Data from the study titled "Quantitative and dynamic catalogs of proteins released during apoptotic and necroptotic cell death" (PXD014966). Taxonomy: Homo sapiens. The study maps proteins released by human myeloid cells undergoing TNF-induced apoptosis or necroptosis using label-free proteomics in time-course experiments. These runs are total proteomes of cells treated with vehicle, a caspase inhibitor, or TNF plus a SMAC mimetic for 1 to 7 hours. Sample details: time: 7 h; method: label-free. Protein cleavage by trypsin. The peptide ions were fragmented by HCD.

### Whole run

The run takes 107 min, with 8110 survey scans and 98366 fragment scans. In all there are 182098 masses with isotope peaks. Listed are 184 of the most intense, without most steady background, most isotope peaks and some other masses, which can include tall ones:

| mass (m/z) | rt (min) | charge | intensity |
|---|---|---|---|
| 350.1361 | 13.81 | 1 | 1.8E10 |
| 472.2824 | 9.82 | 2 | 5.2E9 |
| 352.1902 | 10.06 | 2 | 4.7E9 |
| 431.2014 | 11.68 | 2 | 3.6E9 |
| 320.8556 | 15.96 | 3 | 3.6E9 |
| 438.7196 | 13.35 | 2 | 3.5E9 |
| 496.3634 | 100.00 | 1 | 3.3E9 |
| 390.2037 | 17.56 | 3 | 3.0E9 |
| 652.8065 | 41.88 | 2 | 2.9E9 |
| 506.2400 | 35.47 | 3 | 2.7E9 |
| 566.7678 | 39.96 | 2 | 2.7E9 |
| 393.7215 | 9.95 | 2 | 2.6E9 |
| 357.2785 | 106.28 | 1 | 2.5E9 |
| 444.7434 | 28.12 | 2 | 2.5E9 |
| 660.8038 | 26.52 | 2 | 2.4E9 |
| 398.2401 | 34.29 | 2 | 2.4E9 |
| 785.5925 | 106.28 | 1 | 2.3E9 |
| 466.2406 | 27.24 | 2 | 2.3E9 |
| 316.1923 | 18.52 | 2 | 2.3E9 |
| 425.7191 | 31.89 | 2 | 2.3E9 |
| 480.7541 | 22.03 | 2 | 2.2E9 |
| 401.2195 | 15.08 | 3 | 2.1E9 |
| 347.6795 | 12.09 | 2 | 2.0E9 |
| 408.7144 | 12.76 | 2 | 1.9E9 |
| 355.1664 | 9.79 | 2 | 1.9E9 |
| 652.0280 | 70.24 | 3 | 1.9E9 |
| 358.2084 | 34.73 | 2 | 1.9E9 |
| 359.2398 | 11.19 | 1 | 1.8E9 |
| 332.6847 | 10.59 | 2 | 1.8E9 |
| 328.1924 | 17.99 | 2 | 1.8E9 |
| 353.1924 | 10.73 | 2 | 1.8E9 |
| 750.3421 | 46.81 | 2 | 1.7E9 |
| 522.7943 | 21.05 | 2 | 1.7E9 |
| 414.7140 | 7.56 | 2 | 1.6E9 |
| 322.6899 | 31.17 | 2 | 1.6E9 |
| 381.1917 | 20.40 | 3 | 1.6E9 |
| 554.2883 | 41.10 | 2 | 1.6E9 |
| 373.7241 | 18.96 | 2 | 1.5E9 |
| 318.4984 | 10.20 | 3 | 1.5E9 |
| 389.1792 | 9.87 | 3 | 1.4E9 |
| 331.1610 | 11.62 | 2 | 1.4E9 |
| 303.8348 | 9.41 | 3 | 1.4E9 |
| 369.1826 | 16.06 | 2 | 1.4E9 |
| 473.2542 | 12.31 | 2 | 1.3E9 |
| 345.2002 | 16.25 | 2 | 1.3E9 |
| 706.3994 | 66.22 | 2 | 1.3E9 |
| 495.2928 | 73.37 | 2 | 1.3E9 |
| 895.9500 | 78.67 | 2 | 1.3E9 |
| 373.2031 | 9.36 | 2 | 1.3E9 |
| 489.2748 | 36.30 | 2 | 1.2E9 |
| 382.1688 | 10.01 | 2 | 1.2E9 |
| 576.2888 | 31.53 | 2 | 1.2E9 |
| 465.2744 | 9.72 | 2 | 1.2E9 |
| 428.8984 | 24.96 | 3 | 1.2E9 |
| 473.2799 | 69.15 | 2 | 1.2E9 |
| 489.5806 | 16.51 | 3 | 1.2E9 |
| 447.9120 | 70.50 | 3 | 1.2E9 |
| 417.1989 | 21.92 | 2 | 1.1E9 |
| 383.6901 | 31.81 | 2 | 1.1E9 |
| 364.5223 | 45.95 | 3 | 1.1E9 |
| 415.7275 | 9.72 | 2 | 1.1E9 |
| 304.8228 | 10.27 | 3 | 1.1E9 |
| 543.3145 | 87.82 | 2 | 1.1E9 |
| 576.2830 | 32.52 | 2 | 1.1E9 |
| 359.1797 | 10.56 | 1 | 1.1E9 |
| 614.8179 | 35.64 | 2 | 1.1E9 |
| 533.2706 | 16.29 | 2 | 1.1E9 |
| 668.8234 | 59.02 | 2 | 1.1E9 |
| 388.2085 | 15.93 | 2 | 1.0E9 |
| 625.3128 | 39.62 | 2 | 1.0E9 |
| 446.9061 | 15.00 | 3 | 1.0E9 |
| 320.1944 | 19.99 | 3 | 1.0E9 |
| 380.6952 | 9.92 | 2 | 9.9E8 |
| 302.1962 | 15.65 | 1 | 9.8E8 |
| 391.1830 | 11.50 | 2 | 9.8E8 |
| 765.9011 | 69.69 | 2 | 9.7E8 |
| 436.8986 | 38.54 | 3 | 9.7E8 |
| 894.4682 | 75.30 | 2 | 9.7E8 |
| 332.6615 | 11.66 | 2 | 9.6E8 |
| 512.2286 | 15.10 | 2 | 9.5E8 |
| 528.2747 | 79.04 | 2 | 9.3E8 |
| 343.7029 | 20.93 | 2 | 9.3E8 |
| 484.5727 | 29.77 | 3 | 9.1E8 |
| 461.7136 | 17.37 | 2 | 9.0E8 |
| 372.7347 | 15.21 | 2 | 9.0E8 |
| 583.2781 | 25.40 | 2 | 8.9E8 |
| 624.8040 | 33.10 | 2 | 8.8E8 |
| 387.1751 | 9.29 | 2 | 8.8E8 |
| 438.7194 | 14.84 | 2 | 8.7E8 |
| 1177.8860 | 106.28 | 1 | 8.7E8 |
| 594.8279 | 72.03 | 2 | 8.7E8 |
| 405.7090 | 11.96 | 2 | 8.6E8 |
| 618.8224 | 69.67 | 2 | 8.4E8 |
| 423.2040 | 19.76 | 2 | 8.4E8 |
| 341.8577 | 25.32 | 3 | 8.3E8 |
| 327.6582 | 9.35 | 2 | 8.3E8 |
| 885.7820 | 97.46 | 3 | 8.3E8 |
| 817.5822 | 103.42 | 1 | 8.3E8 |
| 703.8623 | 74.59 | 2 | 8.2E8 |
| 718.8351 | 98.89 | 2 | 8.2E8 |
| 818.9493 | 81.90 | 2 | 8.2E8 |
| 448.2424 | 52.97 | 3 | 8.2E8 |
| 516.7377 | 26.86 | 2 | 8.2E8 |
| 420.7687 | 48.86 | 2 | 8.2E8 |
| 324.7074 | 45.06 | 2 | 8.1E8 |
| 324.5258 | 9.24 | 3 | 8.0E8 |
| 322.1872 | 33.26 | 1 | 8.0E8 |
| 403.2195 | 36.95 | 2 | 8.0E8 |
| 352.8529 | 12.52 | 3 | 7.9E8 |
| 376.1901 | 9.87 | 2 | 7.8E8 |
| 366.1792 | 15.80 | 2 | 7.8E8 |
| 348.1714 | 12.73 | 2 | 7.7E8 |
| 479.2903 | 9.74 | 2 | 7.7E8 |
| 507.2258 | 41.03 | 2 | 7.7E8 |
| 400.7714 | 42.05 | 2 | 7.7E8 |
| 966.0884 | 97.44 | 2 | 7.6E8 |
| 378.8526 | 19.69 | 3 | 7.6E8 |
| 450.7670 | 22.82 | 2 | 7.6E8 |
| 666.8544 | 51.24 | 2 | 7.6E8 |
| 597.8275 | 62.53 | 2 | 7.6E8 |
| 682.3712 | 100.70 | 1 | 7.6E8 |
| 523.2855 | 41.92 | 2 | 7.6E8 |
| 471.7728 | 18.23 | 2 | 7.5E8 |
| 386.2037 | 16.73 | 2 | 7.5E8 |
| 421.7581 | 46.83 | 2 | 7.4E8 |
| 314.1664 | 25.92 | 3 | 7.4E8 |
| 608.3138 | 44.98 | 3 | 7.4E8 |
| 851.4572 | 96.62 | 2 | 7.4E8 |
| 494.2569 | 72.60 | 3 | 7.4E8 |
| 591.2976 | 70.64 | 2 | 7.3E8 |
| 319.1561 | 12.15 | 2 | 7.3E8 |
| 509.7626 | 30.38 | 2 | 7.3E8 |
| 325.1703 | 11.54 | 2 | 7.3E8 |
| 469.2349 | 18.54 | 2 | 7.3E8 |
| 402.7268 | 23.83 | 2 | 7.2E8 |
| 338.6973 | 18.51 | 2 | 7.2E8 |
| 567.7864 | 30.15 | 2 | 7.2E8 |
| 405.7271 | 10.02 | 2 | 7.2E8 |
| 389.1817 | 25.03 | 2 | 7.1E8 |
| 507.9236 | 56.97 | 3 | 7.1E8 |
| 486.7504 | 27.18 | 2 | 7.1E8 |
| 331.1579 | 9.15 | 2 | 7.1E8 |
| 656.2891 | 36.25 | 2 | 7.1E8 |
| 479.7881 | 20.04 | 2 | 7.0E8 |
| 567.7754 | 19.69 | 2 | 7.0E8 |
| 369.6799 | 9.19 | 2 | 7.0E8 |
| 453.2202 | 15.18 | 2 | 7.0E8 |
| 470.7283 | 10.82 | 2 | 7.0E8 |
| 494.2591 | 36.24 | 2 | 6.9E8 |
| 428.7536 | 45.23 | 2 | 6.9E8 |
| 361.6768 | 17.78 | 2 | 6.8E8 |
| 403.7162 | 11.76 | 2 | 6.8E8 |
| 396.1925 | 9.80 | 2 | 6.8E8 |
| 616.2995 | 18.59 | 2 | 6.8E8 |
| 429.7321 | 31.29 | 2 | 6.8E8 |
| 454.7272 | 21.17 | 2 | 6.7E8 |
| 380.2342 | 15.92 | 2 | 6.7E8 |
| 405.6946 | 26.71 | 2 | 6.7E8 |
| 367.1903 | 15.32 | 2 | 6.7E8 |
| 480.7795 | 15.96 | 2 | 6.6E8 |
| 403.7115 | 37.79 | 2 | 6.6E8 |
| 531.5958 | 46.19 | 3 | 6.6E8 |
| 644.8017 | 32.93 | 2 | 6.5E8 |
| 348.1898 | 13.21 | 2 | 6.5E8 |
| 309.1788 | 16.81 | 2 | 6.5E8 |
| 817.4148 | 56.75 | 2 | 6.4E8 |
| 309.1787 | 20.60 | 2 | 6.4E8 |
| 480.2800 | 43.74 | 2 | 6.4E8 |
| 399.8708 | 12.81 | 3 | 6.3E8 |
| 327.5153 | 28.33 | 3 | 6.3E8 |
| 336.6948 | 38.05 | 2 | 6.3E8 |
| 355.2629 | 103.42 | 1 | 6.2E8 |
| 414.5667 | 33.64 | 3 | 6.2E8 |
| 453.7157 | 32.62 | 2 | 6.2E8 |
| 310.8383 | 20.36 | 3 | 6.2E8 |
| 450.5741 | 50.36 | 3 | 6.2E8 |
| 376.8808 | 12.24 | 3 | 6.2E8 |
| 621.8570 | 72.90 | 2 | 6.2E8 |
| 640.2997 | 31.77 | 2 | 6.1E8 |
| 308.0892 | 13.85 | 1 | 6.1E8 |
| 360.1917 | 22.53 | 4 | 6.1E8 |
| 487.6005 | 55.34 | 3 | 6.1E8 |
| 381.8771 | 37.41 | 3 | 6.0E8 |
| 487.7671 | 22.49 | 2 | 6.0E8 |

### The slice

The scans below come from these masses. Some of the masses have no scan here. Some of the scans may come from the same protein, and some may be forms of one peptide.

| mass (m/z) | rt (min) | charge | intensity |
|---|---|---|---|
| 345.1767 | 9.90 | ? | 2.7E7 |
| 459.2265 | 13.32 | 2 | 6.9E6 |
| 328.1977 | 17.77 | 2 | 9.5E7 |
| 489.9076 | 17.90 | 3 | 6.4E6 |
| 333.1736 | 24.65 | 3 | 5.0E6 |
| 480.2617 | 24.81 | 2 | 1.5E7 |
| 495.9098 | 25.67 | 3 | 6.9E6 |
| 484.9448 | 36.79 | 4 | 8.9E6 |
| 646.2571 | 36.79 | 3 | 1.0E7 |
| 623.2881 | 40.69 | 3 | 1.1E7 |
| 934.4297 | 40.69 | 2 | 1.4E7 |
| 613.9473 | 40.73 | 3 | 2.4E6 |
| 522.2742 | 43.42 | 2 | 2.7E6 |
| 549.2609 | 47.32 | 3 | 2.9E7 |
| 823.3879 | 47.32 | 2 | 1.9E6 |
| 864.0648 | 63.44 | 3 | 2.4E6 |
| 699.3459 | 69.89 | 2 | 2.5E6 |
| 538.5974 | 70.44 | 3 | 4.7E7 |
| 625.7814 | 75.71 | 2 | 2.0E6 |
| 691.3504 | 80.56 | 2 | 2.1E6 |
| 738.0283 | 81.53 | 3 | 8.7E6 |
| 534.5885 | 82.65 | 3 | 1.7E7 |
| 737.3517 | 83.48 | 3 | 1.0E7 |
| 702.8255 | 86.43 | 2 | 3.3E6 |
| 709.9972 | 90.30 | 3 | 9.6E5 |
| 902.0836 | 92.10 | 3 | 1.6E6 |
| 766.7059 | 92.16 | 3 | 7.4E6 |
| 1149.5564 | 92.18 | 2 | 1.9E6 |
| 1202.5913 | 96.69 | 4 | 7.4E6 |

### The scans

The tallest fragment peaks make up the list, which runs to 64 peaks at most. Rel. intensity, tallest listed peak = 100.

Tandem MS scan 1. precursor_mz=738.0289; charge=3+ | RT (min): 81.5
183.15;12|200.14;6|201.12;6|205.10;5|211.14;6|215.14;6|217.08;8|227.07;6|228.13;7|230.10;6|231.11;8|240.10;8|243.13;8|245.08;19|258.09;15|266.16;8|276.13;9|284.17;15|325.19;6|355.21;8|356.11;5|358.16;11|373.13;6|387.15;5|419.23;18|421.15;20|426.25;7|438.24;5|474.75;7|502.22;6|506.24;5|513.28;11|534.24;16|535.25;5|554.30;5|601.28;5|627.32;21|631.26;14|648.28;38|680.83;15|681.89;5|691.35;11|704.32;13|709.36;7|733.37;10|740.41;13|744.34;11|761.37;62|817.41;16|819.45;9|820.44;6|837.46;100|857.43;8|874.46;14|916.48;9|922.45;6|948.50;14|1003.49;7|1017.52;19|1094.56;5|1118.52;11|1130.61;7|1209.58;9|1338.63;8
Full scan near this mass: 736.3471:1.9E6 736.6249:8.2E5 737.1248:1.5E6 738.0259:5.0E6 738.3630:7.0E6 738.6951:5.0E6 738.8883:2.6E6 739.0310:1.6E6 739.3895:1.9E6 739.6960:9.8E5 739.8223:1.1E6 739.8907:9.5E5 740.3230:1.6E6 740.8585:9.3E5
Peak identities: y2 +HK 284.17; y3 +A 355.21; y4 +A 426.25; y5 +S 513.28; y6 +N 627.32; y7 +L 740.41; y8 +P 837.46; y8++ 419.23; y10 +EQ 1094.56; y11 +D 1209.58; y12 +E 1338.63; b2 +PC(cam) 258.09; b3 +Y 421.15; b4 +L 534.24; b5 +N 648.28; b6 +I 761.37; b8 +LE 1003.49; b9 +D 1118.52; y2-H2O 266.16; y8-H2O 819.45; y8-NH3 820.44; y9-NH3 948.50; y9-NH3++ 474.75; b5-NH3 631.26; b6-NH3 744.34; a2 230.10; a4 506.24; a6 733.37; internal-PL-CO 183.15; internal-LN-CO 200.14; internal-PL 211.14; internal-LE-CO 215.14; internal-ED-CO 217.08; internal-ED-H2O 227.07; internal-LN 228.13; internal-LE 243.13; internal-ED 245.08; internal-PLN 325.19; internal-LED 358.16; internal-PLNSAA 554.30
Sequence: PC(cam)YLNILEDEQPLNSAAHK
Posterior probability: 99%

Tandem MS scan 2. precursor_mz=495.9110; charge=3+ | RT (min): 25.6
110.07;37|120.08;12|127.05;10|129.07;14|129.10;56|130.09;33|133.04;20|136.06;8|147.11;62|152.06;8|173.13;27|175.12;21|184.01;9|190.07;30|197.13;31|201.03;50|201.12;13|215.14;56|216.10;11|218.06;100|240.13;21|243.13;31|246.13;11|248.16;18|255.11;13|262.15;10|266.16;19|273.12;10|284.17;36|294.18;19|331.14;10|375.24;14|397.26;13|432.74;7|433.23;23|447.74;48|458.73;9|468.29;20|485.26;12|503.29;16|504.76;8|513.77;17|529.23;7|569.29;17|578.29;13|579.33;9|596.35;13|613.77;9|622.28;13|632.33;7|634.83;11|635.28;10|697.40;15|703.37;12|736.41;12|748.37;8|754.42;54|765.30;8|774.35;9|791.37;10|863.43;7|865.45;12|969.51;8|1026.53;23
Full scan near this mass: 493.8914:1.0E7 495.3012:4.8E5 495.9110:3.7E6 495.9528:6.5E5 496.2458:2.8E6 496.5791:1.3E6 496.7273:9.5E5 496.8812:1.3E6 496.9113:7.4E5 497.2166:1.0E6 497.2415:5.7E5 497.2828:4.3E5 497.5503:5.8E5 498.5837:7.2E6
Peak identities: y1 +K 147.11; y2 +H 284.17; y3 +L 397.26; y4 +A 468.29; y5 +Q 596.35; y6 +T 697.40; y7 +G 754.42; y9 +SQ 969.51; y9++ 485.26; y10 +G 1026.53; y10++ 513.77; y11++ +E 578.29; y12++ +L 634.83; b2 +GC(cam) 218.06; b3 +L 331.14; y1-H2O 129.10; y1-NH3 130.09; y2-H2O 266.16; y5-NH3 579.33; y7-H2O 736.41; y8-NH3 865.45; y8-H2O++ 432.74; y8-NH3++ 433.23; y10-H2O++ 504.76; y11-H2O++ 569.29; a2 190.07; internal-LE-CO 215.14; internal-SQ 216.10; internal-LE 243.13; internal-GSQ-H2O 255.11; internal-GSQ 273.12; H immonium 110.07; C(cam) immonium 133.04
Sequence: GC(cam)LEGSQGTQALHK
Posterior probability: 99%

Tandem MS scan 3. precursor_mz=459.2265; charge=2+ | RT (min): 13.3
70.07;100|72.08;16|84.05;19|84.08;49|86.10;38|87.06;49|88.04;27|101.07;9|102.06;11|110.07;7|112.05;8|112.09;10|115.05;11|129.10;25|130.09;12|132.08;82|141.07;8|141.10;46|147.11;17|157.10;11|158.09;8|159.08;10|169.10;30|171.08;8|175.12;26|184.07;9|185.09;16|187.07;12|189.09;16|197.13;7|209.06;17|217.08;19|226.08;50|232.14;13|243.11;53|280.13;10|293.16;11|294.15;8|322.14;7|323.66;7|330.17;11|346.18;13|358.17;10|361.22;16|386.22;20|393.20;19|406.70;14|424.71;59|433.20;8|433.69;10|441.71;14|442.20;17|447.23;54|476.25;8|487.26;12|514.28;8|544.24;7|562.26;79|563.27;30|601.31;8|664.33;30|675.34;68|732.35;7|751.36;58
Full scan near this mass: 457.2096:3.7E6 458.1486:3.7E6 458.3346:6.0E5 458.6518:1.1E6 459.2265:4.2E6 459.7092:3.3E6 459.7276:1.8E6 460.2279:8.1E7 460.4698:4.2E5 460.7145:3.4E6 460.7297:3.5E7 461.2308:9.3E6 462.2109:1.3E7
Peak identities: y1 +R 175.12; y2 +G 232.14; y3 +N 346.18; y4 +T 447.23; y5 +D 562.26; y6 +L 675.34; b2 +NQ 243.11; y1-NH3 158.09; y5-H2O 544.24; y7-H2O++ 393.20; b2-NH3 226.08; a1 87.06; Q-NH3 immonium 84.05; L/I immonium 86.10; D immonium 88.04; Q immonium 101.07; R-NH3 immonium 112.09
Sequence: NQLDTNGR
Posterior probability: 99%

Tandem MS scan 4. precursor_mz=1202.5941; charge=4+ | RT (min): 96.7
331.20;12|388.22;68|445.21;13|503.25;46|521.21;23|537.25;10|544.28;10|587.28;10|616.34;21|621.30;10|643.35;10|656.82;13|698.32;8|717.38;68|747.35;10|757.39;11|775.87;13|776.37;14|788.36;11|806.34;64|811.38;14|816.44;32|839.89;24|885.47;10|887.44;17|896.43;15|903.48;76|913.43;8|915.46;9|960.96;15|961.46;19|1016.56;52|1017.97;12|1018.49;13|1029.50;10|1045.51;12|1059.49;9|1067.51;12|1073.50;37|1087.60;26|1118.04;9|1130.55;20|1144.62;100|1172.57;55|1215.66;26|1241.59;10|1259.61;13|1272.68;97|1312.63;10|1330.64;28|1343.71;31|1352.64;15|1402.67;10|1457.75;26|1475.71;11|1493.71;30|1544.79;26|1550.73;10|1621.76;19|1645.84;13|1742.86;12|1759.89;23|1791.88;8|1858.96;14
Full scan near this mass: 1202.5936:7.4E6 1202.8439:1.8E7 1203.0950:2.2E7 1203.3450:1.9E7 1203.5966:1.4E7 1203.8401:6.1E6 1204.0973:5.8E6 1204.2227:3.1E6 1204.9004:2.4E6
Peak identities: y14 1791.88; y14++ 896.43; b7 887.44; b11 1402.67
Sequence: EVC(cam)QLKELWDTIGMVTSSIHAWETTPWRNINVEAMELEC(cam)K at M+3
Posterior probability: 15%
Alternative assignments: SFNIVDIKPANM(ox)EDLTEVITASEFHPHHC(cam)NLFVYSSSKGSLR at M+1, 10%
The evidence is split between these peptides.

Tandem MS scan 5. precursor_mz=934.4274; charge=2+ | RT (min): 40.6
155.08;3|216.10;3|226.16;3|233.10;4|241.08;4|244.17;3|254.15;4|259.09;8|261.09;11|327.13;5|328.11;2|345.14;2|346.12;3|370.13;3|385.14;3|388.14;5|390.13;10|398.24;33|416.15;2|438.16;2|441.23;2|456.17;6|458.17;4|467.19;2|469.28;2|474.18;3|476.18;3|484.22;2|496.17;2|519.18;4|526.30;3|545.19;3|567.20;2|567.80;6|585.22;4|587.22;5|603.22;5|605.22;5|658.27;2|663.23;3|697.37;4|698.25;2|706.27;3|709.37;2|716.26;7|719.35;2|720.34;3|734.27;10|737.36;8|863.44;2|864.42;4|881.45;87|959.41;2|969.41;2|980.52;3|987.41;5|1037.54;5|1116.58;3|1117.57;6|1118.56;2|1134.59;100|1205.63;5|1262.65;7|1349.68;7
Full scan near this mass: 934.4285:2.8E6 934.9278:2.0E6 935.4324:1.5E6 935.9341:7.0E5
Peak identities: y2 +PK 244.17; y4 +PG 398.24; y5 +A 469.28; y6 +G 526.30; y8 +GN 697.37; y10 +PS 881.45; y10++ 441.23; y11 +V 980.52; y12 +G 1037.54; y13 +P 1134.59; y13++ 567.80; y14 +A 1205.63; y15 +G 1262.65; y16 +S 1349.68; b2 +ME 261.09; b3 +E 390.13; b4 +E 519.18; b6 +SG 663.23; b7 +A 734.27; b10 +PGV 987.41; y2-H2O 226.16; y10-H2O 863.44; y10-NH3 864.42; y13-H2O 1116.58; y13-NH3 1117.57; b7-H2O 716.26; b10-H2O 969.41; a2 233.10; a7 706.27; a10 959.41; internal-PG 155.08; internal-SGA 216.10; internal-EE-H2O 241.08; internal-PGV 254.15; internal-EE 259.09; internal-EES-H2O 328.11; internal-ESGA 345.14; internal-EES 346.12; internal-EEE-H2O 370.13; internal-EEE 388.14; internal-PSGNGA 484.22
Sequence: MEEESGAPGVPSGNGAPGPK
Posterior probability: 99%

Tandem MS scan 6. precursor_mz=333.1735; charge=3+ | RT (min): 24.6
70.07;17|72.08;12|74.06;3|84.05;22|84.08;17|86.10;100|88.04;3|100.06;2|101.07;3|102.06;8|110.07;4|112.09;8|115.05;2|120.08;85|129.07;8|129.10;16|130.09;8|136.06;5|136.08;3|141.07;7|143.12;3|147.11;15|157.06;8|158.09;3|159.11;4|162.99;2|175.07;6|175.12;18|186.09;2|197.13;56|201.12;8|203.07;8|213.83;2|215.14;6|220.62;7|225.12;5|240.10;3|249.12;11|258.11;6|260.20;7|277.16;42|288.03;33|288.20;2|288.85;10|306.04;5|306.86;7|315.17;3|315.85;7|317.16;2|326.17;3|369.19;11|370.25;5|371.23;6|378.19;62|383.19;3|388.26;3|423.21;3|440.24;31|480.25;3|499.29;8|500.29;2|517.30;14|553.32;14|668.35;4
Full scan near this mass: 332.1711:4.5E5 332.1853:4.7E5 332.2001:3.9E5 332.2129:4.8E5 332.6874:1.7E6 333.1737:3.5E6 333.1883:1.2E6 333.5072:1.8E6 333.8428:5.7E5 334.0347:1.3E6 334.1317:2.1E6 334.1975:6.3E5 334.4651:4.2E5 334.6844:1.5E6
Peak identities: none
Sequence: not identified

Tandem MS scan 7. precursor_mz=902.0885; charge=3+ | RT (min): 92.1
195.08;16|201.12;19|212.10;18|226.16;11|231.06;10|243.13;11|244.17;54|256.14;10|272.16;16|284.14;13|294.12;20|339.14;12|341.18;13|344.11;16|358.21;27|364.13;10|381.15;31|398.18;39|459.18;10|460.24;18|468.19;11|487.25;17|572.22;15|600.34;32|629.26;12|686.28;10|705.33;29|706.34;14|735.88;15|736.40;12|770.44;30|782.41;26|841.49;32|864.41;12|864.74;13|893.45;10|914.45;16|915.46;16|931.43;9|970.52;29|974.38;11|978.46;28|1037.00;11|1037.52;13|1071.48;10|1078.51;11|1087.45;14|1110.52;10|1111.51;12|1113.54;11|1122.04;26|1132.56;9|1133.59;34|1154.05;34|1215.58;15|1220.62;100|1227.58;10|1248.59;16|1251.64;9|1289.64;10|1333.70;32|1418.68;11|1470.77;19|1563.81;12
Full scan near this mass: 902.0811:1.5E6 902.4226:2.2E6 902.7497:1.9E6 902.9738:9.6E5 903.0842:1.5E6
Peak identities: y2 +PK 244.17; y3 +N 358.21; y4 +E 487.25; y5 +L 600.34; y7 +GI 770.44; y8 +A 841.49; y9 +E 970.52; y10 +Y 1133.59; y11 +S 1220.62; y12 +I 1333.70; y13 +H 1470.77; y13++ 735.88; y18++ 1037.00; y19++ +M(ox) 1110.52; y20++ +S 1154.05; b2 +NP 212.10; b3 +W 398.18; b11++ 686.28; y2-H2O 226.16; y3-NH3 341.18; y20-CH4SO++ 1122.04; b2-NH3 195.08; b3-NH3 381.15; b4-NH3 468.19; internal-IS 201.12; internal-LE 243.13; internal-PW-CO 256.14; internal-PW 284.14
Sequence: NPWSM(ox)DENLMHISYEAGILENPK
Posterior probability: 65%
Alternative assignments: NPWSMDENLM(ox)HISYEAGILENPK, 30%
The doubt is over which residue is modified.

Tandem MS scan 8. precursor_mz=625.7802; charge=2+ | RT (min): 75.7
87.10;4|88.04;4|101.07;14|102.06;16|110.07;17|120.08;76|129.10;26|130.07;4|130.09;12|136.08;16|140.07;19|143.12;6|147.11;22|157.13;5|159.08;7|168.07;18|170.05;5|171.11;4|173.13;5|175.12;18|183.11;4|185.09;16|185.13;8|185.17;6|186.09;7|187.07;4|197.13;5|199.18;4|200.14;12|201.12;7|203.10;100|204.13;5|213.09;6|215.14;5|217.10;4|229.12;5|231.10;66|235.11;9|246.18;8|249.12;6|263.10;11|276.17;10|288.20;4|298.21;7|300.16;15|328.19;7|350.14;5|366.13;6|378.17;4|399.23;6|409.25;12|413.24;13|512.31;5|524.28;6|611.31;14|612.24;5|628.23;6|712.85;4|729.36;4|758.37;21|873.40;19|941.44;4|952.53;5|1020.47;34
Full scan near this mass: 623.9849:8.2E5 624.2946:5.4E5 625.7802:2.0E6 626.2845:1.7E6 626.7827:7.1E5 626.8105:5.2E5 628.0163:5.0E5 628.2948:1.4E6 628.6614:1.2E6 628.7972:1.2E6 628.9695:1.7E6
Peak identities: y1 +K 147.11; y2 +V 246.18; y3 +Y 409.25; y4 +D 524.28; y5 +S 611.31; y6 +F 758.37; y7 +D 873.40; y8 +F 1020.47; b2 +TE 231.10; b3 +F 378.17; y1-H2O 129.10; y1-NH3 130.09; b2-H2O 213.09; a2 203.10; internal-FS-H2O 217.10; internal-FS 235.11; internal-FD 263.10; internal-DFS 350.14; internal-SDY 366.13; D immonium 88.04; E immonium 102.06; F immonium 120.08; Y immonium 136.08
Sequence: TEFDFSDYVK
Posterior probability: 99%

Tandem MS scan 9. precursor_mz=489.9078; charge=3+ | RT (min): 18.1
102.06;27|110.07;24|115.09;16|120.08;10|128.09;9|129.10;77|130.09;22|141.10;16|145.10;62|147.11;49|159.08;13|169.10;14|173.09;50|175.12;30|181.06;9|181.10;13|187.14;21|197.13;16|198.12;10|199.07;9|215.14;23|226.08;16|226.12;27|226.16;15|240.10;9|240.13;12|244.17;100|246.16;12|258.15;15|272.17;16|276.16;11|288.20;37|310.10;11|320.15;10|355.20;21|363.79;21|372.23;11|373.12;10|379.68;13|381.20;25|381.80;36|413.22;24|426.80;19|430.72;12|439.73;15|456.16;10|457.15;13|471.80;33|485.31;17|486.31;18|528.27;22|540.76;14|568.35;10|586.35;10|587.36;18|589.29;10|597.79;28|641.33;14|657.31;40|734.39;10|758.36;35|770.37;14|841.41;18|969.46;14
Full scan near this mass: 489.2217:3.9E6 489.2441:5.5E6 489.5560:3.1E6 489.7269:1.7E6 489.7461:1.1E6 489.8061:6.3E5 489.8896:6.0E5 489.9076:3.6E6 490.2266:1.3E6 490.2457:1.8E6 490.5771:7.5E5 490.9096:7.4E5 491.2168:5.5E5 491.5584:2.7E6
Peak identities: y1 +K 147.11; y2 +E 276.16; y3 +H 413.22; y5 +EV 641.33; y6 +Q(deam) 770.37; y7 +A 841.41; y8 +Q 969.46; y10++ +PQ 597.79; b2 +TA 173.09; y1-H2O 129.10; y1-NH3 130.09; y2-H2O 258.15; y9-NH3++ 540.76; a2 145.10; E immonium 102.06; H immonium 110.07
Sequence: TATPQQAQ(deam)EVHEK
Posterior probability: 99%

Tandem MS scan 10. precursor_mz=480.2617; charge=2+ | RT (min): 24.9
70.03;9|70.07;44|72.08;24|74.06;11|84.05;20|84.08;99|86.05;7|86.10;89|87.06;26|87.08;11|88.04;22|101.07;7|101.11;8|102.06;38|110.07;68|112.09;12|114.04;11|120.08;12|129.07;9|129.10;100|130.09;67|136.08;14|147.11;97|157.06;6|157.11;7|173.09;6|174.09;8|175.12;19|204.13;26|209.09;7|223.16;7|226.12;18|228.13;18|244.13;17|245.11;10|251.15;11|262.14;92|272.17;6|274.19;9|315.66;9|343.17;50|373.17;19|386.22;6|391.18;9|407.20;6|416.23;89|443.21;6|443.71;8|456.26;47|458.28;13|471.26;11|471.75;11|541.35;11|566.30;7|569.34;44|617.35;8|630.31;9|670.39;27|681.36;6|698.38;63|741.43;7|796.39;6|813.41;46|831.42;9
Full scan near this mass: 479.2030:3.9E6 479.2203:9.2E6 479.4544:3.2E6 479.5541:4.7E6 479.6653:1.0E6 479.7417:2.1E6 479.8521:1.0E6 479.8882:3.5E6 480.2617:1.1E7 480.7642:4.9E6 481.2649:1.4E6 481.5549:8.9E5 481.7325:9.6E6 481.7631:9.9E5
Peak identities: y1 +K 147.11; y2 +D 262.14; y3 +E 391.18; y5 +IL 617.35; b3 +RAD 343.17; b4 +I 456.26; b5 +L 569.34; b6 +E 698.38; b7 +D 813.41; y1-H2O 129.10; y1-NH3 130.09; y2-H2O 244.13; y2-NH3 245.11; y3-H2O 373.17; b6-NH3 681.36; b7-NH3 796.39; a5 541.35; a6 670.39; precursor-H2O++ 471.26; precursor-NH3++ 471.75; E-H2O immonium 84.05; K-NH3 immonium 84.08; L/I immonium 86.10; D immonium 88.04; K immonium 101.11; E immonium 102.06; R-NH3 immonium 112.09
Sequence: RADILEDK
Posterior probability: 99%

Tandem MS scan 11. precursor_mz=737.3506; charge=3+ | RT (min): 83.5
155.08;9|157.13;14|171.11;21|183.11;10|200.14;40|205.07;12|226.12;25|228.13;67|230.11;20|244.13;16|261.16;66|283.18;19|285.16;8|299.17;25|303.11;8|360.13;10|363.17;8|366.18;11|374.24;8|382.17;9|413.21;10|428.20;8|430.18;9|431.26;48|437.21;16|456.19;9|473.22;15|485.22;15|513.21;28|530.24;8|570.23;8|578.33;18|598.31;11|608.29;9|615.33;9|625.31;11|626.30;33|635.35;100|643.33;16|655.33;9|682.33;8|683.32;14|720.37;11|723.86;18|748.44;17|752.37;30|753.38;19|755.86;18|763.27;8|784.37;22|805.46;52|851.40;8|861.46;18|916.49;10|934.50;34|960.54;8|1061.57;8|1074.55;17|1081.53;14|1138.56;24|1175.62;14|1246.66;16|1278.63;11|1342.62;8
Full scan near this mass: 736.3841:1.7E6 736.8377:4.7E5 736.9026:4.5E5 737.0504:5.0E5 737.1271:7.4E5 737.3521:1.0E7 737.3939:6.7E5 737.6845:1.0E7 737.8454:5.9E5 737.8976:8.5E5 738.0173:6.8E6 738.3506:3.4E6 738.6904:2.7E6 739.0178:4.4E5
Peak identities: y2 +NK 261.16; y3 +I 374.24; y4 +G 431.26; y5 +F 578.33; y6 +G 635.35; y7 +I 748.44; y8 +G 805.46; y9 +E 934.50; y11 +GM(ox) 1138.56; y13 +GM(ox) 1342.62; y15++ +PA 755.86; y16++ +G 784.37; b2 +GI 171.11; b3 +G 228.13; b6 +MGN 530.24; b7 +I 643.33; y2-NH3 244.13; y9-H2O 916.49; y11-CH4SO 1074.55; y15-CH4SO++ 723.86; y16-CH4SO++ 752.37; b6-NH3 513.21; b7-H2O 625.31; b7-NH3 626.30; b8-H2O 682.33; b8-NH3 683.32; a3 200.14; a7 615.33; internal-GP 155.08; internal-GM(ox) 205.07; internal-GPA 226.12; internal-GNI 285.16; internal-MGN 303.11; internal-GMGN 360.13; internal-PAGM(ox)G 430.18
Sequence: GIGMGNIGPAGM(ox)GM(ox)EGIGFGINK
Posterior probability: 98%

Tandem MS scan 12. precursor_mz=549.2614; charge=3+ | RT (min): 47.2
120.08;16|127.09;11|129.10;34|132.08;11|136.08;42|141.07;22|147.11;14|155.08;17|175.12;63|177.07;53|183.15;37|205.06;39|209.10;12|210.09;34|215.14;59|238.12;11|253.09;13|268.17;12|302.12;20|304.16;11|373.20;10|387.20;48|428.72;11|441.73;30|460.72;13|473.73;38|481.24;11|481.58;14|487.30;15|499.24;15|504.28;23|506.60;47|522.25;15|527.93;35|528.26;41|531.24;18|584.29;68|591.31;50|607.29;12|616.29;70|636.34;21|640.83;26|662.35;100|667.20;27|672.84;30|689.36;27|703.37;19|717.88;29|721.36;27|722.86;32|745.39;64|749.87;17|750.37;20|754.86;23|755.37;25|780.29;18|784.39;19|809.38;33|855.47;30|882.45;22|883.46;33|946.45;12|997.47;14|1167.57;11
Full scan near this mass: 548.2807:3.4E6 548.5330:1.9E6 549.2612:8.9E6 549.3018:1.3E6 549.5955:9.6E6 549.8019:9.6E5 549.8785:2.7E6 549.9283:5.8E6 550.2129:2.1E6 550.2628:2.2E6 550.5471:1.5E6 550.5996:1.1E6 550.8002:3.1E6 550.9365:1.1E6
Peak identities: y1 +R 175.12; y2 +E 304.16; y4 +SI 504.28; y5 +S 591.31; y6 +A 662.35; y7 +M(ox) 809.38; y8 +H 946.45; y8++ 473.73; y9++ +D 531.24; y11++ +GL 616.29; y12++ +L 672.84; y13++ +P 721.36; y13+++ 481.24; y14++ +G 749.87; b2 +M(ox)G 205.06; b3 +P 302.12; y7-CH4SO 745.39; y8-CH4SO++ 441.73; y9-CH4SO 997.47; y9-CH4SO++ 499.24; y11-CH4SO 1167.57; y11-CH4SO++ 584.29; y11-H2O++ 607.29; y12-CH4SO++ 640.83; y13-CH4SO++ 689.36; y14-CH4SO++ 717.88; b2-CH4SO 141.07; b3-CH4SO 238.12; b7-CH4SO 636.34; a2 177.07; precursor-CH4SO+++ 527.93; internal-GPL 268.17; y13+++ isotope 481.58; precursor-CH4SO+++ isotope 528.26; y14++ isotope 750.37
Sequence: M(ox)GPLGLDHM(ox)ASSIER
Posterior probability: 99%

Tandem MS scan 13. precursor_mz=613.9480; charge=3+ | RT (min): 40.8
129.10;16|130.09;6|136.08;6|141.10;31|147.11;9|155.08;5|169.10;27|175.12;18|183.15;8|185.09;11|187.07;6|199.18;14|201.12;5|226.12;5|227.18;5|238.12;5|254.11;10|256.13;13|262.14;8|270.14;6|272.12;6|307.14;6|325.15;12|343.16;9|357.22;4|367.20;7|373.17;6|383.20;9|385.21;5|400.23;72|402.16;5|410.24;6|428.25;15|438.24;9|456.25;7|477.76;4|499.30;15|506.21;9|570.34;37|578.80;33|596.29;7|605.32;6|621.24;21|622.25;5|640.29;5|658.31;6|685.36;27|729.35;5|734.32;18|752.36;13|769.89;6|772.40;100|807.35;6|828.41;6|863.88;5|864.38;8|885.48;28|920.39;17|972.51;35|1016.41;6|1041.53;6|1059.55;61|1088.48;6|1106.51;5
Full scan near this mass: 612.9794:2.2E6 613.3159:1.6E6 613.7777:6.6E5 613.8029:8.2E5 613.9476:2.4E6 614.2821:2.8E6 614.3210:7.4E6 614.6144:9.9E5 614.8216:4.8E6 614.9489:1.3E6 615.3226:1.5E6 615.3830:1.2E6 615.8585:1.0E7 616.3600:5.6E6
Peak identities: y1 +K 147.11; y2 +D 262.14; y4 +DE 506.21; y5 +D 621.24; y6 +I 734.32; y8 +GE 920.39; y10 +PA 1088.48; y16++ 863.88; b2 +IL 227.18; b7 752.36; b11 1106.51; y1-H2O 129.10; y1-NH3 130.09; y3-H2O 373.17; a2 199.18; y16++ isotope 864.38
Sequence: ILEDHGSPAGEIDDEDK
Posterior probability: 99%
Probably co-isolated: APSSLSDAVPQR (2+), giving b2 169.10; y1 175.12; b3 256.13; b4 343.16; y3 400.23; b5 456.25; y4 499.30; y5 570.34; b7 658.31; y6 685.36; b8 729.35; y7 772.40; b9 828.41; y8 885.48; y9 972.51; y10 1059.55

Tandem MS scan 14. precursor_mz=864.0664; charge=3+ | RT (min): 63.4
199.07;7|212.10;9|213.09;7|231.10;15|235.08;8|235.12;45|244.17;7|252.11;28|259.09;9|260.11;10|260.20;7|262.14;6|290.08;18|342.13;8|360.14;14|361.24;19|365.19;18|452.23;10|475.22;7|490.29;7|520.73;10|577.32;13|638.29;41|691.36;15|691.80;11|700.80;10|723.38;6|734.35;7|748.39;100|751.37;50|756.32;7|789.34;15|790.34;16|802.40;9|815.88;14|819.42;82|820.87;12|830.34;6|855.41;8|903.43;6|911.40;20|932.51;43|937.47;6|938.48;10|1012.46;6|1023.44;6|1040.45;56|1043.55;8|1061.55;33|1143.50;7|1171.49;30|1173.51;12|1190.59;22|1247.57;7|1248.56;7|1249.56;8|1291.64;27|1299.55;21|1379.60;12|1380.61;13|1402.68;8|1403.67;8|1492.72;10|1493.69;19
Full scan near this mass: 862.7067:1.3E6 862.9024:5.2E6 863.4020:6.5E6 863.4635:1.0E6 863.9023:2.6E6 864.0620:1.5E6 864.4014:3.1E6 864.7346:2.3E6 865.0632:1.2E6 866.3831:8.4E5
Peak identities: y2 +LK 260.20; y3 +T 361.24; y4 +E 490.29; y5 +S 577.32; y6 +N 691.36; y7 +G 748.39; y8 +A 819.42; y9 +L 932.51; y10 +E 1061.55; y11 +E 1190.59; y12 +T 1291.64; b2 +NH 252.11; b3 +L 365.19; b4 +S 452.23; b6 +GE 638.29; b7 +I 751.37; b8 +C(cam) 911.40; b9 +E 1040.45; b9++ 520.73; b10 +M 1171.49; b11 +Q 1299.55; b12++ +T 700.80; y8-NH3 802.40; y10-H2O 1043.55; y13-NH3 1402.68; b2-NH3 235.08; b7-NH3 734.35; b12-H2O++ 691.80; b13-H2O++ 756.32; a7 723.38; a9 1012.46; a10 1143.50; internal-TE-H2O 213.09; internal-TE 231.10; internal-EE 259.09; internal-MQ 260.11; internal-C(cam)E 290.08; internal-TEE-H2O 342.13; internal-TEE 360.14
Sequence: NHLSGEIC(cam)EMQTEELAGNSETLK
Posterior probability: 99%

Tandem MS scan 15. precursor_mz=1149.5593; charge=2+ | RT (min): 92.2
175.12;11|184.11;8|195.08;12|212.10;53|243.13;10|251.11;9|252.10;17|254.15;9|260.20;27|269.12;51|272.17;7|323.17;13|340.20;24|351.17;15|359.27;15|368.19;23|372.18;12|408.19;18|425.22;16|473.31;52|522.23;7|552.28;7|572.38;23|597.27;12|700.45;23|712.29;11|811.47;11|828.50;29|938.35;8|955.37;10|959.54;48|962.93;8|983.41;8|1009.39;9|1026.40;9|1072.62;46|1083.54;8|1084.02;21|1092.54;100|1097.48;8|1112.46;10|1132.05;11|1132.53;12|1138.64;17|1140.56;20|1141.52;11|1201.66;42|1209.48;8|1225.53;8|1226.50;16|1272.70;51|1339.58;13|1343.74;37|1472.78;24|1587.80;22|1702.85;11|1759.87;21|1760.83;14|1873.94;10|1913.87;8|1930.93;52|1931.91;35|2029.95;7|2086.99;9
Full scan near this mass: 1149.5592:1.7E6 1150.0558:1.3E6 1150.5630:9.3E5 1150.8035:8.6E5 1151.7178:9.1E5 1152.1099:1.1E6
Peak identities: y2 +LK 260.20; y3 +V 359.27; y4 +N 473.31; y5 +V 572.38; y7 +QQ 828.50; y8 +M 959.54; y9 +L 1072.62; y10 +E 1201.66; y11 +A 1272.70; y12 +A 1343.74; y13 +E 1472.78; y14 +D 1587.80; y15 +D 1702.85; y16 +G 1759.87; y18 +GN 1930.93; y21++ +PGV 1092.54; b2 +NP 212.10; b3 +G 269.12; b4 +V 368.19; b5 +G 425.22; b13 1226.50; b14 +L 1339.58; y7-NH3 811.47; y21-H2O++ 1083.54; y21-NH3++ 1084.02; b2-NH3 195.08; b3-H2O 251.11; b3-NH3 252.10; b4-NH3 351.17; b5-NH3 408.19; b6-NH3 522.23; b10-NH3 938.35; b11-NH3 1009.39; b13-NH3 1209.48; a2 184.11; a4 340.20; precursor-H2O++ 1140.56; internal-EL 243.13; internal-PGV 254.15
Sequence: NPGVGNGDDEAAELMQQVNVLK
Posterior probability: 99%

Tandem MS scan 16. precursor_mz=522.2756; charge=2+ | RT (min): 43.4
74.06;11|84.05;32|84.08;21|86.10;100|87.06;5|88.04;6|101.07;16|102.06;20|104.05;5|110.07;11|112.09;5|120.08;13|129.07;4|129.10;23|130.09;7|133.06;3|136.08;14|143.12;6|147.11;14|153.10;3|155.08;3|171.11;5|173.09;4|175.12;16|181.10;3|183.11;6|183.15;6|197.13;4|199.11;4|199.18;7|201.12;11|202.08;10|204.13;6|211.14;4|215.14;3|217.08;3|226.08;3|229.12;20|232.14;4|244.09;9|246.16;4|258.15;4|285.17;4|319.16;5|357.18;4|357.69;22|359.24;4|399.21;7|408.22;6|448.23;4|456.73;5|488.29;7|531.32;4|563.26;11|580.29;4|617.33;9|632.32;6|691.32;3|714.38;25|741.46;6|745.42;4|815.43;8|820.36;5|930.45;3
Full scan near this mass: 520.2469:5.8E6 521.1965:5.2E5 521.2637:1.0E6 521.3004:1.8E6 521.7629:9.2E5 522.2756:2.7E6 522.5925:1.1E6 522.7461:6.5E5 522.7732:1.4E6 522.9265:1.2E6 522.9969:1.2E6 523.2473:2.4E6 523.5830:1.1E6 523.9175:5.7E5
Peak identities: y1 +R 175.12; y2 +A 246.16; y3 +I 359.24; y4 +E 488.29; y5 +E 617.33; y6 +P 714.38; y6++ 357.69; y7 +T 815.43; y7++ 408.22; y8 +D 930.45; b2 +LD 229.12; y7-H2O++ 399.21; y8-H2O++ 456.73; a2 201.12; internal-TP-CO 171.11; internal-TP-H2O 181.10; internal-TP 199.11; internal-DT 217.08; T immonium 74.06; E-H2O immonium 84.05; L/I immonium 86.10; D immonium 88.04; E immonium 102.06; R-NH3 immonium 112.09
Sequence: LDTPEEIAR
Posterior probability: 90%

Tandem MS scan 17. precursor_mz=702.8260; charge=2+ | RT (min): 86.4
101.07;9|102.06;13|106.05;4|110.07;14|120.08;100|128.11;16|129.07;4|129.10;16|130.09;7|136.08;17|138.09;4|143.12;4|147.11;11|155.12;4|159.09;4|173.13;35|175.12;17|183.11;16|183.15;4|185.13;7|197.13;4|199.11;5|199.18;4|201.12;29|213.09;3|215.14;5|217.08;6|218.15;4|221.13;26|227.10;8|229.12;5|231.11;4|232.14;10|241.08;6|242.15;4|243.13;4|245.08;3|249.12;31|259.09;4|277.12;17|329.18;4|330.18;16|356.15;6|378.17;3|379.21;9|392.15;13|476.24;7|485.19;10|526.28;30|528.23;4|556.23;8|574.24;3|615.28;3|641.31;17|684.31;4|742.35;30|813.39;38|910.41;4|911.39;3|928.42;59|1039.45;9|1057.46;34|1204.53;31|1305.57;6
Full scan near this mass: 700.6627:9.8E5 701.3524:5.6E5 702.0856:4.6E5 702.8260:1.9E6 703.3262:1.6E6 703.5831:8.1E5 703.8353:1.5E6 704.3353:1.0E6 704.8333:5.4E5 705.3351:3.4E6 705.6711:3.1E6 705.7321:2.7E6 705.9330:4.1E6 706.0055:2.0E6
Peak identities: y1 +R 175.12; y2 +G 232.14; y3 +F 379.21; y4 +F 526.28; y5 +D 641.31; y6 +T 742.35; y7 +A 813.39; y8 +D 928.42; y9 +E 1057.46; y10 +F 1204.53; y11 +T 1305.57; b2 +VT 201.12; y8-H2O 910.41; y8-NH3 911.39; y9-H2O 1039.45; b2-H2O 183.11; b3-H2O 330.18; a2 173.13; internal-TD 217.08; internal-TF-CO 221.13; internal-TF-H2O 231.11; internal-ED 245.08; internal-TF 249.12; internal-FE 277.12; internal-TFE 378.17; internal-FED 392.15; E immonium 102.06; F immonium 120.08
Sequence: VTFEDATDFFGR
Posterior probability: 99%

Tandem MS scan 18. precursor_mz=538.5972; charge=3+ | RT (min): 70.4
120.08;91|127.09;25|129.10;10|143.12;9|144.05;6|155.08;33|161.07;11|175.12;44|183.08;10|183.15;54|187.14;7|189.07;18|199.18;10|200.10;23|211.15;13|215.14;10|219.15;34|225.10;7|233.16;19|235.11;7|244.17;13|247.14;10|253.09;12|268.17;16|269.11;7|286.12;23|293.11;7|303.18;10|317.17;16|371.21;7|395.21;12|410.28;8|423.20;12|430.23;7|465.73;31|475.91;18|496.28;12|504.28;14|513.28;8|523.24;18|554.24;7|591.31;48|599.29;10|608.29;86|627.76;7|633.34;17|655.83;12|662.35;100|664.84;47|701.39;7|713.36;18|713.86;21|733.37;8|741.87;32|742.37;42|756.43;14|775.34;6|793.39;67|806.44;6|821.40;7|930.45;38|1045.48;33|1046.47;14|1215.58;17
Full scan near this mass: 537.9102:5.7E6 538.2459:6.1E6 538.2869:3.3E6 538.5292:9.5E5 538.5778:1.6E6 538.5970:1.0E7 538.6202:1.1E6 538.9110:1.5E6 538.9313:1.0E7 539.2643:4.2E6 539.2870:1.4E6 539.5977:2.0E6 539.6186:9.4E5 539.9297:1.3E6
Compared with scan 12, the neutral mass is about 31.99 Da lighter. Recurring here: that scan's y1, y4, y5 and y6.
Peak identities: y1 +R 175.12; y4 +SIE 504.28; y5 +S 591.31; y6 +A 662.35; y7 +M 793.39; y8 +H 930.45; y8++ 465.73; y9 +D 1045.48; y9++ 523.24; y11 +GL 1215.58; y11++ 608.29; y12++ +L 664.84; y13++ +P 713.36; y13+++ 475.91; y14++ +G 741.87; b2 +MG 189.07; b3 +P 286.12; b8 821.40; y11-H2O++ 599.29; y12-H2O++ 655.83; a2 161.07; internal-GP-CO 127.09; internal-GP 155.08; internal-PL-CO 183.15; internal-PL 211.15; internal-DH-CO 225.10; internal-DH 253.09; internal-GPL 268.17; internal-HM 269.11; internal-GLDH 423.20; internal-PLGLD 496.28; internal-PLGLDH 633.34; y13++ isotope 713.86; y14++ isotope 742.37
Sequence: MGPLGLDHMASSIER
Posterior probability: 99%

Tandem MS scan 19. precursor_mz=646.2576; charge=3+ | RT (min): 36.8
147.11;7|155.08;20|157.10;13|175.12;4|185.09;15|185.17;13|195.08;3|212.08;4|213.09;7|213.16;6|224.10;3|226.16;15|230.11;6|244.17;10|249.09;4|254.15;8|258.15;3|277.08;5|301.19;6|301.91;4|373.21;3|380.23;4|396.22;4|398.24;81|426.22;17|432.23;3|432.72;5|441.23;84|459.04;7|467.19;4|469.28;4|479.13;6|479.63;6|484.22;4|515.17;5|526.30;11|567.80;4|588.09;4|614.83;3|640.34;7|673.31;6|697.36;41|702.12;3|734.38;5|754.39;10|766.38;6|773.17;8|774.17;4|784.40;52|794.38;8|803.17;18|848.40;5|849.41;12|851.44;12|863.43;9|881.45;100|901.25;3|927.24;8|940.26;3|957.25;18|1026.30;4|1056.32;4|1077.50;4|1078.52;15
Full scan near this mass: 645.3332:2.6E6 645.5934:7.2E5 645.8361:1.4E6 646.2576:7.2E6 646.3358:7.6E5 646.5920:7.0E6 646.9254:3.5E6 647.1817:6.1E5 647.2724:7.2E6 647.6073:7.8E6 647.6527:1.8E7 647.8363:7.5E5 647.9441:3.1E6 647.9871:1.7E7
Relative to scan 5, this peptide measures about 68.91 Da heavier. Shared peaks include that scan's y2, y4, y5, y6, y8, y10, y10++ and y13++. Moved by the same mass: scan 5's b3 to 459.04, b4 to 588.09, b7 to 803.17, b10 to 1056.32.
Peak identities: y1 +K 147.11; y2 +P 244.17; y3 +G 301.19; y4 +P 398.24; y5 +A 469.28; y6 +G 526.30; y7 +N 640.34; y8 +G 697.36; y9 +S 784.40; y10 +P 881.45; y10++ 441.23; y13++ +PGV 567.80; b2 +M(ox)E 277.08; b3 +E(fe) 459.04; b4 +E 588.09; b7 +SGA 803.17; b9 +PG 957.25; b10 +V 1056.32; y2-H2O 226.16; y4-H2O 380.23; y9-H2O 766.38; y10-H2O++ 432.23; y10-NH3++ 432.72; a2 249.09; internal-PG 155.08; internal-GV 157.10; internal-PS 185.09; internal-PGV 254.15; internal-PSGNGA 484.22
Sequence: M(ox)EEESGAPGVPSGNGAPGPK with an iron(III) ion in place of three protons (+52.911 Da) (unlocalised)
Posterior probability: 90%

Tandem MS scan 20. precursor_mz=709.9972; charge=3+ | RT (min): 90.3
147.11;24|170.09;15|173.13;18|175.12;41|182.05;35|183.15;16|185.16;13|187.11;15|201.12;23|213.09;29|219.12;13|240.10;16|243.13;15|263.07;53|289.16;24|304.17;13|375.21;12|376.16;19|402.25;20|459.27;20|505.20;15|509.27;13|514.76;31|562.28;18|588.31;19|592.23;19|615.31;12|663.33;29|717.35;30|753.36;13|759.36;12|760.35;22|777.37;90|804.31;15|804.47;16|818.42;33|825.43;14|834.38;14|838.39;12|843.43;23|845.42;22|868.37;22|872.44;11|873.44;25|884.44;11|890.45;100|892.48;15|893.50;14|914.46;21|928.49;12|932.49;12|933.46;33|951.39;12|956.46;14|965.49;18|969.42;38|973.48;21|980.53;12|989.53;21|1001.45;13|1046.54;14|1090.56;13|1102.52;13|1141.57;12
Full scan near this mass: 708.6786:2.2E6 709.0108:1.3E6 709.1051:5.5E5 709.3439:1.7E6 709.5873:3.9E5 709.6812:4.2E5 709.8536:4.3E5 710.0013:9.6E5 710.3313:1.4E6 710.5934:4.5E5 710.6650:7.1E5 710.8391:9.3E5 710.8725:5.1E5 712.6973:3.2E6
Peak identities: y1 +R 175.12; y2 +N 289.16; y3 +L 402.25; y4 +C(cam) 562.28; y5 +T 663.33; y6 +N 777.37; y7 +L 890.45; y8 +V 989.53; y9 +T 1090.56; y16++ 933.46; b2 +DM(ox) 263.07; b3 +L 376.16; b4 +E 505.20; b5 +S 592.23; b7 +PD 804.31; b8 +F 951.39; y6-H2O 759.36; y6-NH3 760.35; y7-H2O 872.44; y7-NH3 873.44; internal-TV-CO 173.13; internal-TV 201.12; internal-PD 213.09; internal-LE 243.13
Sequence: DM(ox)LESPDFSTVLNTC(cam)LNR
Posterior probability: 99%
Probably co-isolated: TPM(ox)GIVLDALEQQEEGINR (3+), giving y4 459.27; y5 588.31; y6 717.35; b8 843.43; y7 845.42; b9 914.46; y9 1102.52

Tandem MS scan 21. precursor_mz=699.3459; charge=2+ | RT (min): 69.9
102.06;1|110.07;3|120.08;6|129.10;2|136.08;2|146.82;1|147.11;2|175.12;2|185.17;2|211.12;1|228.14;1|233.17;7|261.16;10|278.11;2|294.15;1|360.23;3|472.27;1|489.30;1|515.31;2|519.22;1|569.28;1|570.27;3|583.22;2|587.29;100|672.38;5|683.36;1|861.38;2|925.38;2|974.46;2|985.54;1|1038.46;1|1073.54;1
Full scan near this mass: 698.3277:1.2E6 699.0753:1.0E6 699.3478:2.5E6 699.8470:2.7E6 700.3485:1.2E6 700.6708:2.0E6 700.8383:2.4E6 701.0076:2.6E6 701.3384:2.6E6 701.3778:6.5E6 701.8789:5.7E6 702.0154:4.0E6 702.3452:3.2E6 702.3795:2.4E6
Peak identities: y1 +K 147.11; y2 +M(ox) 294.15; y4 +C(cam)E 583.22; y7 +NEV 925.38; y8 +I 1038.46; b2 +LF 261.16; b3 +V 360.23; y1-H2O 129.10; y4-CH4SO 519.22; y7-CH4SO 861.38; y8-CH4SO 974.46; y9-CH4SO 1073.54; a2 233.17; E immonium 102.06; F immonium 120.08
Sequence: LFVINEVC(cam)EM(ox)K
Posterior probability: 99%

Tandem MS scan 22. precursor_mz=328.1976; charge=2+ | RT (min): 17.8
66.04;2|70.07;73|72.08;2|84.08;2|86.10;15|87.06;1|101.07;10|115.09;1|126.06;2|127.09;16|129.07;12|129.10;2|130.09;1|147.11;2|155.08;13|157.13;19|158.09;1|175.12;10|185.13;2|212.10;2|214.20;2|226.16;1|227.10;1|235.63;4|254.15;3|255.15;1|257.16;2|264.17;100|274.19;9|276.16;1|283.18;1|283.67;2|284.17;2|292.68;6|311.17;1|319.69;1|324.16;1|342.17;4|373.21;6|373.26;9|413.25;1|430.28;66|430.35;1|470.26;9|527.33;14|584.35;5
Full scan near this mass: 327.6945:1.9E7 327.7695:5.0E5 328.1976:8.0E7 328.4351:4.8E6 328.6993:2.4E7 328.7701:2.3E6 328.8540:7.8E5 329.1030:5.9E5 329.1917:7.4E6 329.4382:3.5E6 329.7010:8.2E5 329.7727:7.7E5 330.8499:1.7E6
Peak identities: y1 +R 175.12; y2 +V 274.19; y3 +V 373.26; y4 +G 430.28; y5 +P 527.33; y5++ 264.17; y6 +G 584.35; y6++ 292.68; b2 +AG 129.07; y1-NH3 158.09; y2-NH3 257.16; y4-NH3 413.25; a2 101.07; precursor-NH3++ 319.69; internal-GP-CO 127.09; internal-GP 155.08; internal-GPG 212.10; internal-PGV 254.15; internal-GPGV 311.17; P immonium 70.07; V immonium 72.08
Sequence: AGPGVVR
Posterior probability: 99%

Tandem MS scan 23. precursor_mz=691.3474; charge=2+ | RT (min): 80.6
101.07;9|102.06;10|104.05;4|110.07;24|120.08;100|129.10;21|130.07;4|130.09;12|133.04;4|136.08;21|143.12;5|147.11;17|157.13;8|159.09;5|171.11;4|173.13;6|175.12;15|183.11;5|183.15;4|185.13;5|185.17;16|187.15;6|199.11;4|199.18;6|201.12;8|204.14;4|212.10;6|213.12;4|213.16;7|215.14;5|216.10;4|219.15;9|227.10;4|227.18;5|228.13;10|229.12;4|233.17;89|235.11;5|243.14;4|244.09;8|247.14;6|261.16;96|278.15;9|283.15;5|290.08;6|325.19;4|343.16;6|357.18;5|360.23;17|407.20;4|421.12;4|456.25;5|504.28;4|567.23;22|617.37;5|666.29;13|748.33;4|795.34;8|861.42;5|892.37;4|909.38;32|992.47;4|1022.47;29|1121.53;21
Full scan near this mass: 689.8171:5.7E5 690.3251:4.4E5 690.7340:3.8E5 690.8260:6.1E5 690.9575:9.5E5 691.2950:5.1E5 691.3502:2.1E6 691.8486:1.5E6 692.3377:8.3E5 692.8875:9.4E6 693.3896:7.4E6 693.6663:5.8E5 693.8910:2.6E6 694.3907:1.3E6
Compared with scan 21, the neutral mass is about 16.00 Da lighter. Recurring here: scan 21's b2, b3 and y1. Shifted by that mass: scan 21's y2 to 278.15, y4 to 567.23, y7 to 909.38, y8 to 1022.47.
Peak identities: y1 +K 147.11; y2 +M 278.15; y3 +E 407.20; y4 +C(cam) 567.23; y5 +V 666.29; y6 +E 795.34; y7 +N 909.38; y8 +I 1022.47; y9 +V 1121.53; b2 +LF 261.16; b3 +V 360.23; y1-H2O 129.10; y1-NH3 130.09; a2 233.17; internal-VI-CO 185.17; internal-EV-CO 201.12; internal-VI 213.16; internal-NE-CO 216.10; internal-FV-CO 219.15; internal-IN 228.13; internal-EV 229.12; internal-NE 244.09; internal-FV 247.14; internal-C(cam)E 290.08; internal-NEV 343.16; internal-INE 357.18; internal-C(cam)EM 421.12; E immonium 102.06; M immonium 104.05; F immonium 120.08; C(cam) immonium 133.04
Sequence: LFVINEVC(cam)EMK
Posterior probability: 99%

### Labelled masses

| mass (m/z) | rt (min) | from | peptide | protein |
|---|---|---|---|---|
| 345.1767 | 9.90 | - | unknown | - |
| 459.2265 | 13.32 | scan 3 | NQLDTNGR | PCM1 |
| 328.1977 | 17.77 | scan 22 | AGPGVVR | MAPRE1 |
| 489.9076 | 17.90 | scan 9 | TATPQQAQ(deam)EVHEK | TPI1 |
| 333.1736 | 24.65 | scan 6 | unknown | - |
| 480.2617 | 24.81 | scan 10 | RADILEDK | HNRNPM |
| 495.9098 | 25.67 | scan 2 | GC(cam)LEGSQGTQALHK | NR2C2AP |
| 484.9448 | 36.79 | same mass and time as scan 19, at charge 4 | M(ox)EEESGAPGVPSGNGAPGPK plus an iron(III) ion in place of three protons (+52.911 Da), site not determined | HNRNPM |
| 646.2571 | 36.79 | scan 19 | M(ox)EEESGAPGVPSGNGAPGPK, carrying an iron(III) ion in place of three protons (+52.911 Da) at an undetermined site | HNRNPM |
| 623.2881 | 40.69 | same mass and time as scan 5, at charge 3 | MEEESGAPGVPSGNGAPGPK | HNRNPM |
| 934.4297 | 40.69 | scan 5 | MEEESGAPGVPSGNGAPGPK | HNRNPM |
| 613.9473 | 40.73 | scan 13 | ILEDHGSPAGEIDDEDK | PCM1 |
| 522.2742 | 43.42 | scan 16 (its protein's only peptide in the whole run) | LDTPEEIAR | NUFIP1 (rests on one peptide) |
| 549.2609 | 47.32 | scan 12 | M(ox)GPLGLDHM(ox)ASSIER | HNRNPM |
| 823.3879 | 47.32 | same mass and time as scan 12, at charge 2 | M(ox)GPLGLDHM(ox)ASSIER | HNRNPM |
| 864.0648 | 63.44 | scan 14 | NHLSGEIC(cam)EMQTEELAGNSETLK | PCM1 |
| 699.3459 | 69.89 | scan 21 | LFVINEVC(cam)EM(ox)K | BRIX1 |
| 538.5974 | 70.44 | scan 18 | MGPLGLDHMASSIER | HNRNPM |
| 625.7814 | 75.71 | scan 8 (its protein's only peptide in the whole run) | TEFDFSDYVK | ITGAL (rests on one peptide) |
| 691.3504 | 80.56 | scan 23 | LFVINEVC(cam)EMK | BRIX1 |
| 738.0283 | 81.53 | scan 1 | PC(cam)YLNILEDEQPLNSAAHK | PCM1 |
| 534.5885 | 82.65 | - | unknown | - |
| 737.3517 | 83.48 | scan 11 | GIGMGNIGPAGM(ox)GM(ox)EGIGFGINK | HNRNPM |
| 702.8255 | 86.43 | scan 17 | VTFEDATDFFGR | NR2C2AP |
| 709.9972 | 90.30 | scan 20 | DM(ox)LESPDFSTVLNTC(cam)LNR | PEX3 |
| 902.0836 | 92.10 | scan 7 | NPWSM(ox)DENLMHISYEAGILENPK (site uncertain) | ASS1 |
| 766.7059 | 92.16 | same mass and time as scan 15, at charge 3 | NPGVGNGDDEAAELMQQVNVLK | MAPRE1 |
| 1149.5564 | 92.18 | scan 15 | NPGVGNGDDEAAELMQQVNVLK | MAPRE1 |
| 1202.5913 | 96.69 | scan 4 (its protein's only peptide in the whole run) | EVC(cam)QLKELWDTIGMVTSSIHAWETTPWRNINVEAMELEC(cam)K at M+3 (only a guess) | DNAH9, if the peptide is right (rests on one peptide) |

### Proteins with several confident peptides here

- Scans 1, 3, 13 and 14: 4 peptides of Pericentriolar material 1 protein (PCM1, Q15154). These scans cover residues 1242-1249, 1724-1740, 1871-1889 and 1992-2014 of its 2024 residues.
- Scans 2 and 17: 2 peptides of Nuclear receptor 2C2-associated protein (NR2C2AP, Q86WQ0). These scans cover residues 75-88 and 115-126 of its 139 residues.
- Scans 5, 10, 11, 12, 18 and 19: 4 peptides of Heterogeneous nuclear ribonucleoprotein M (HNRNPM, P52272). These scans cover residues 18-37, 232-239, 323-345 and 457-471 of its 730 residues.
- Scans 15 and 22: 2 peptides of Microtubule-associated protein RP/EB family member 1 (MAPRE1, Q15691). These scans cover residues 175-181 and 183-204 of its 268 residues.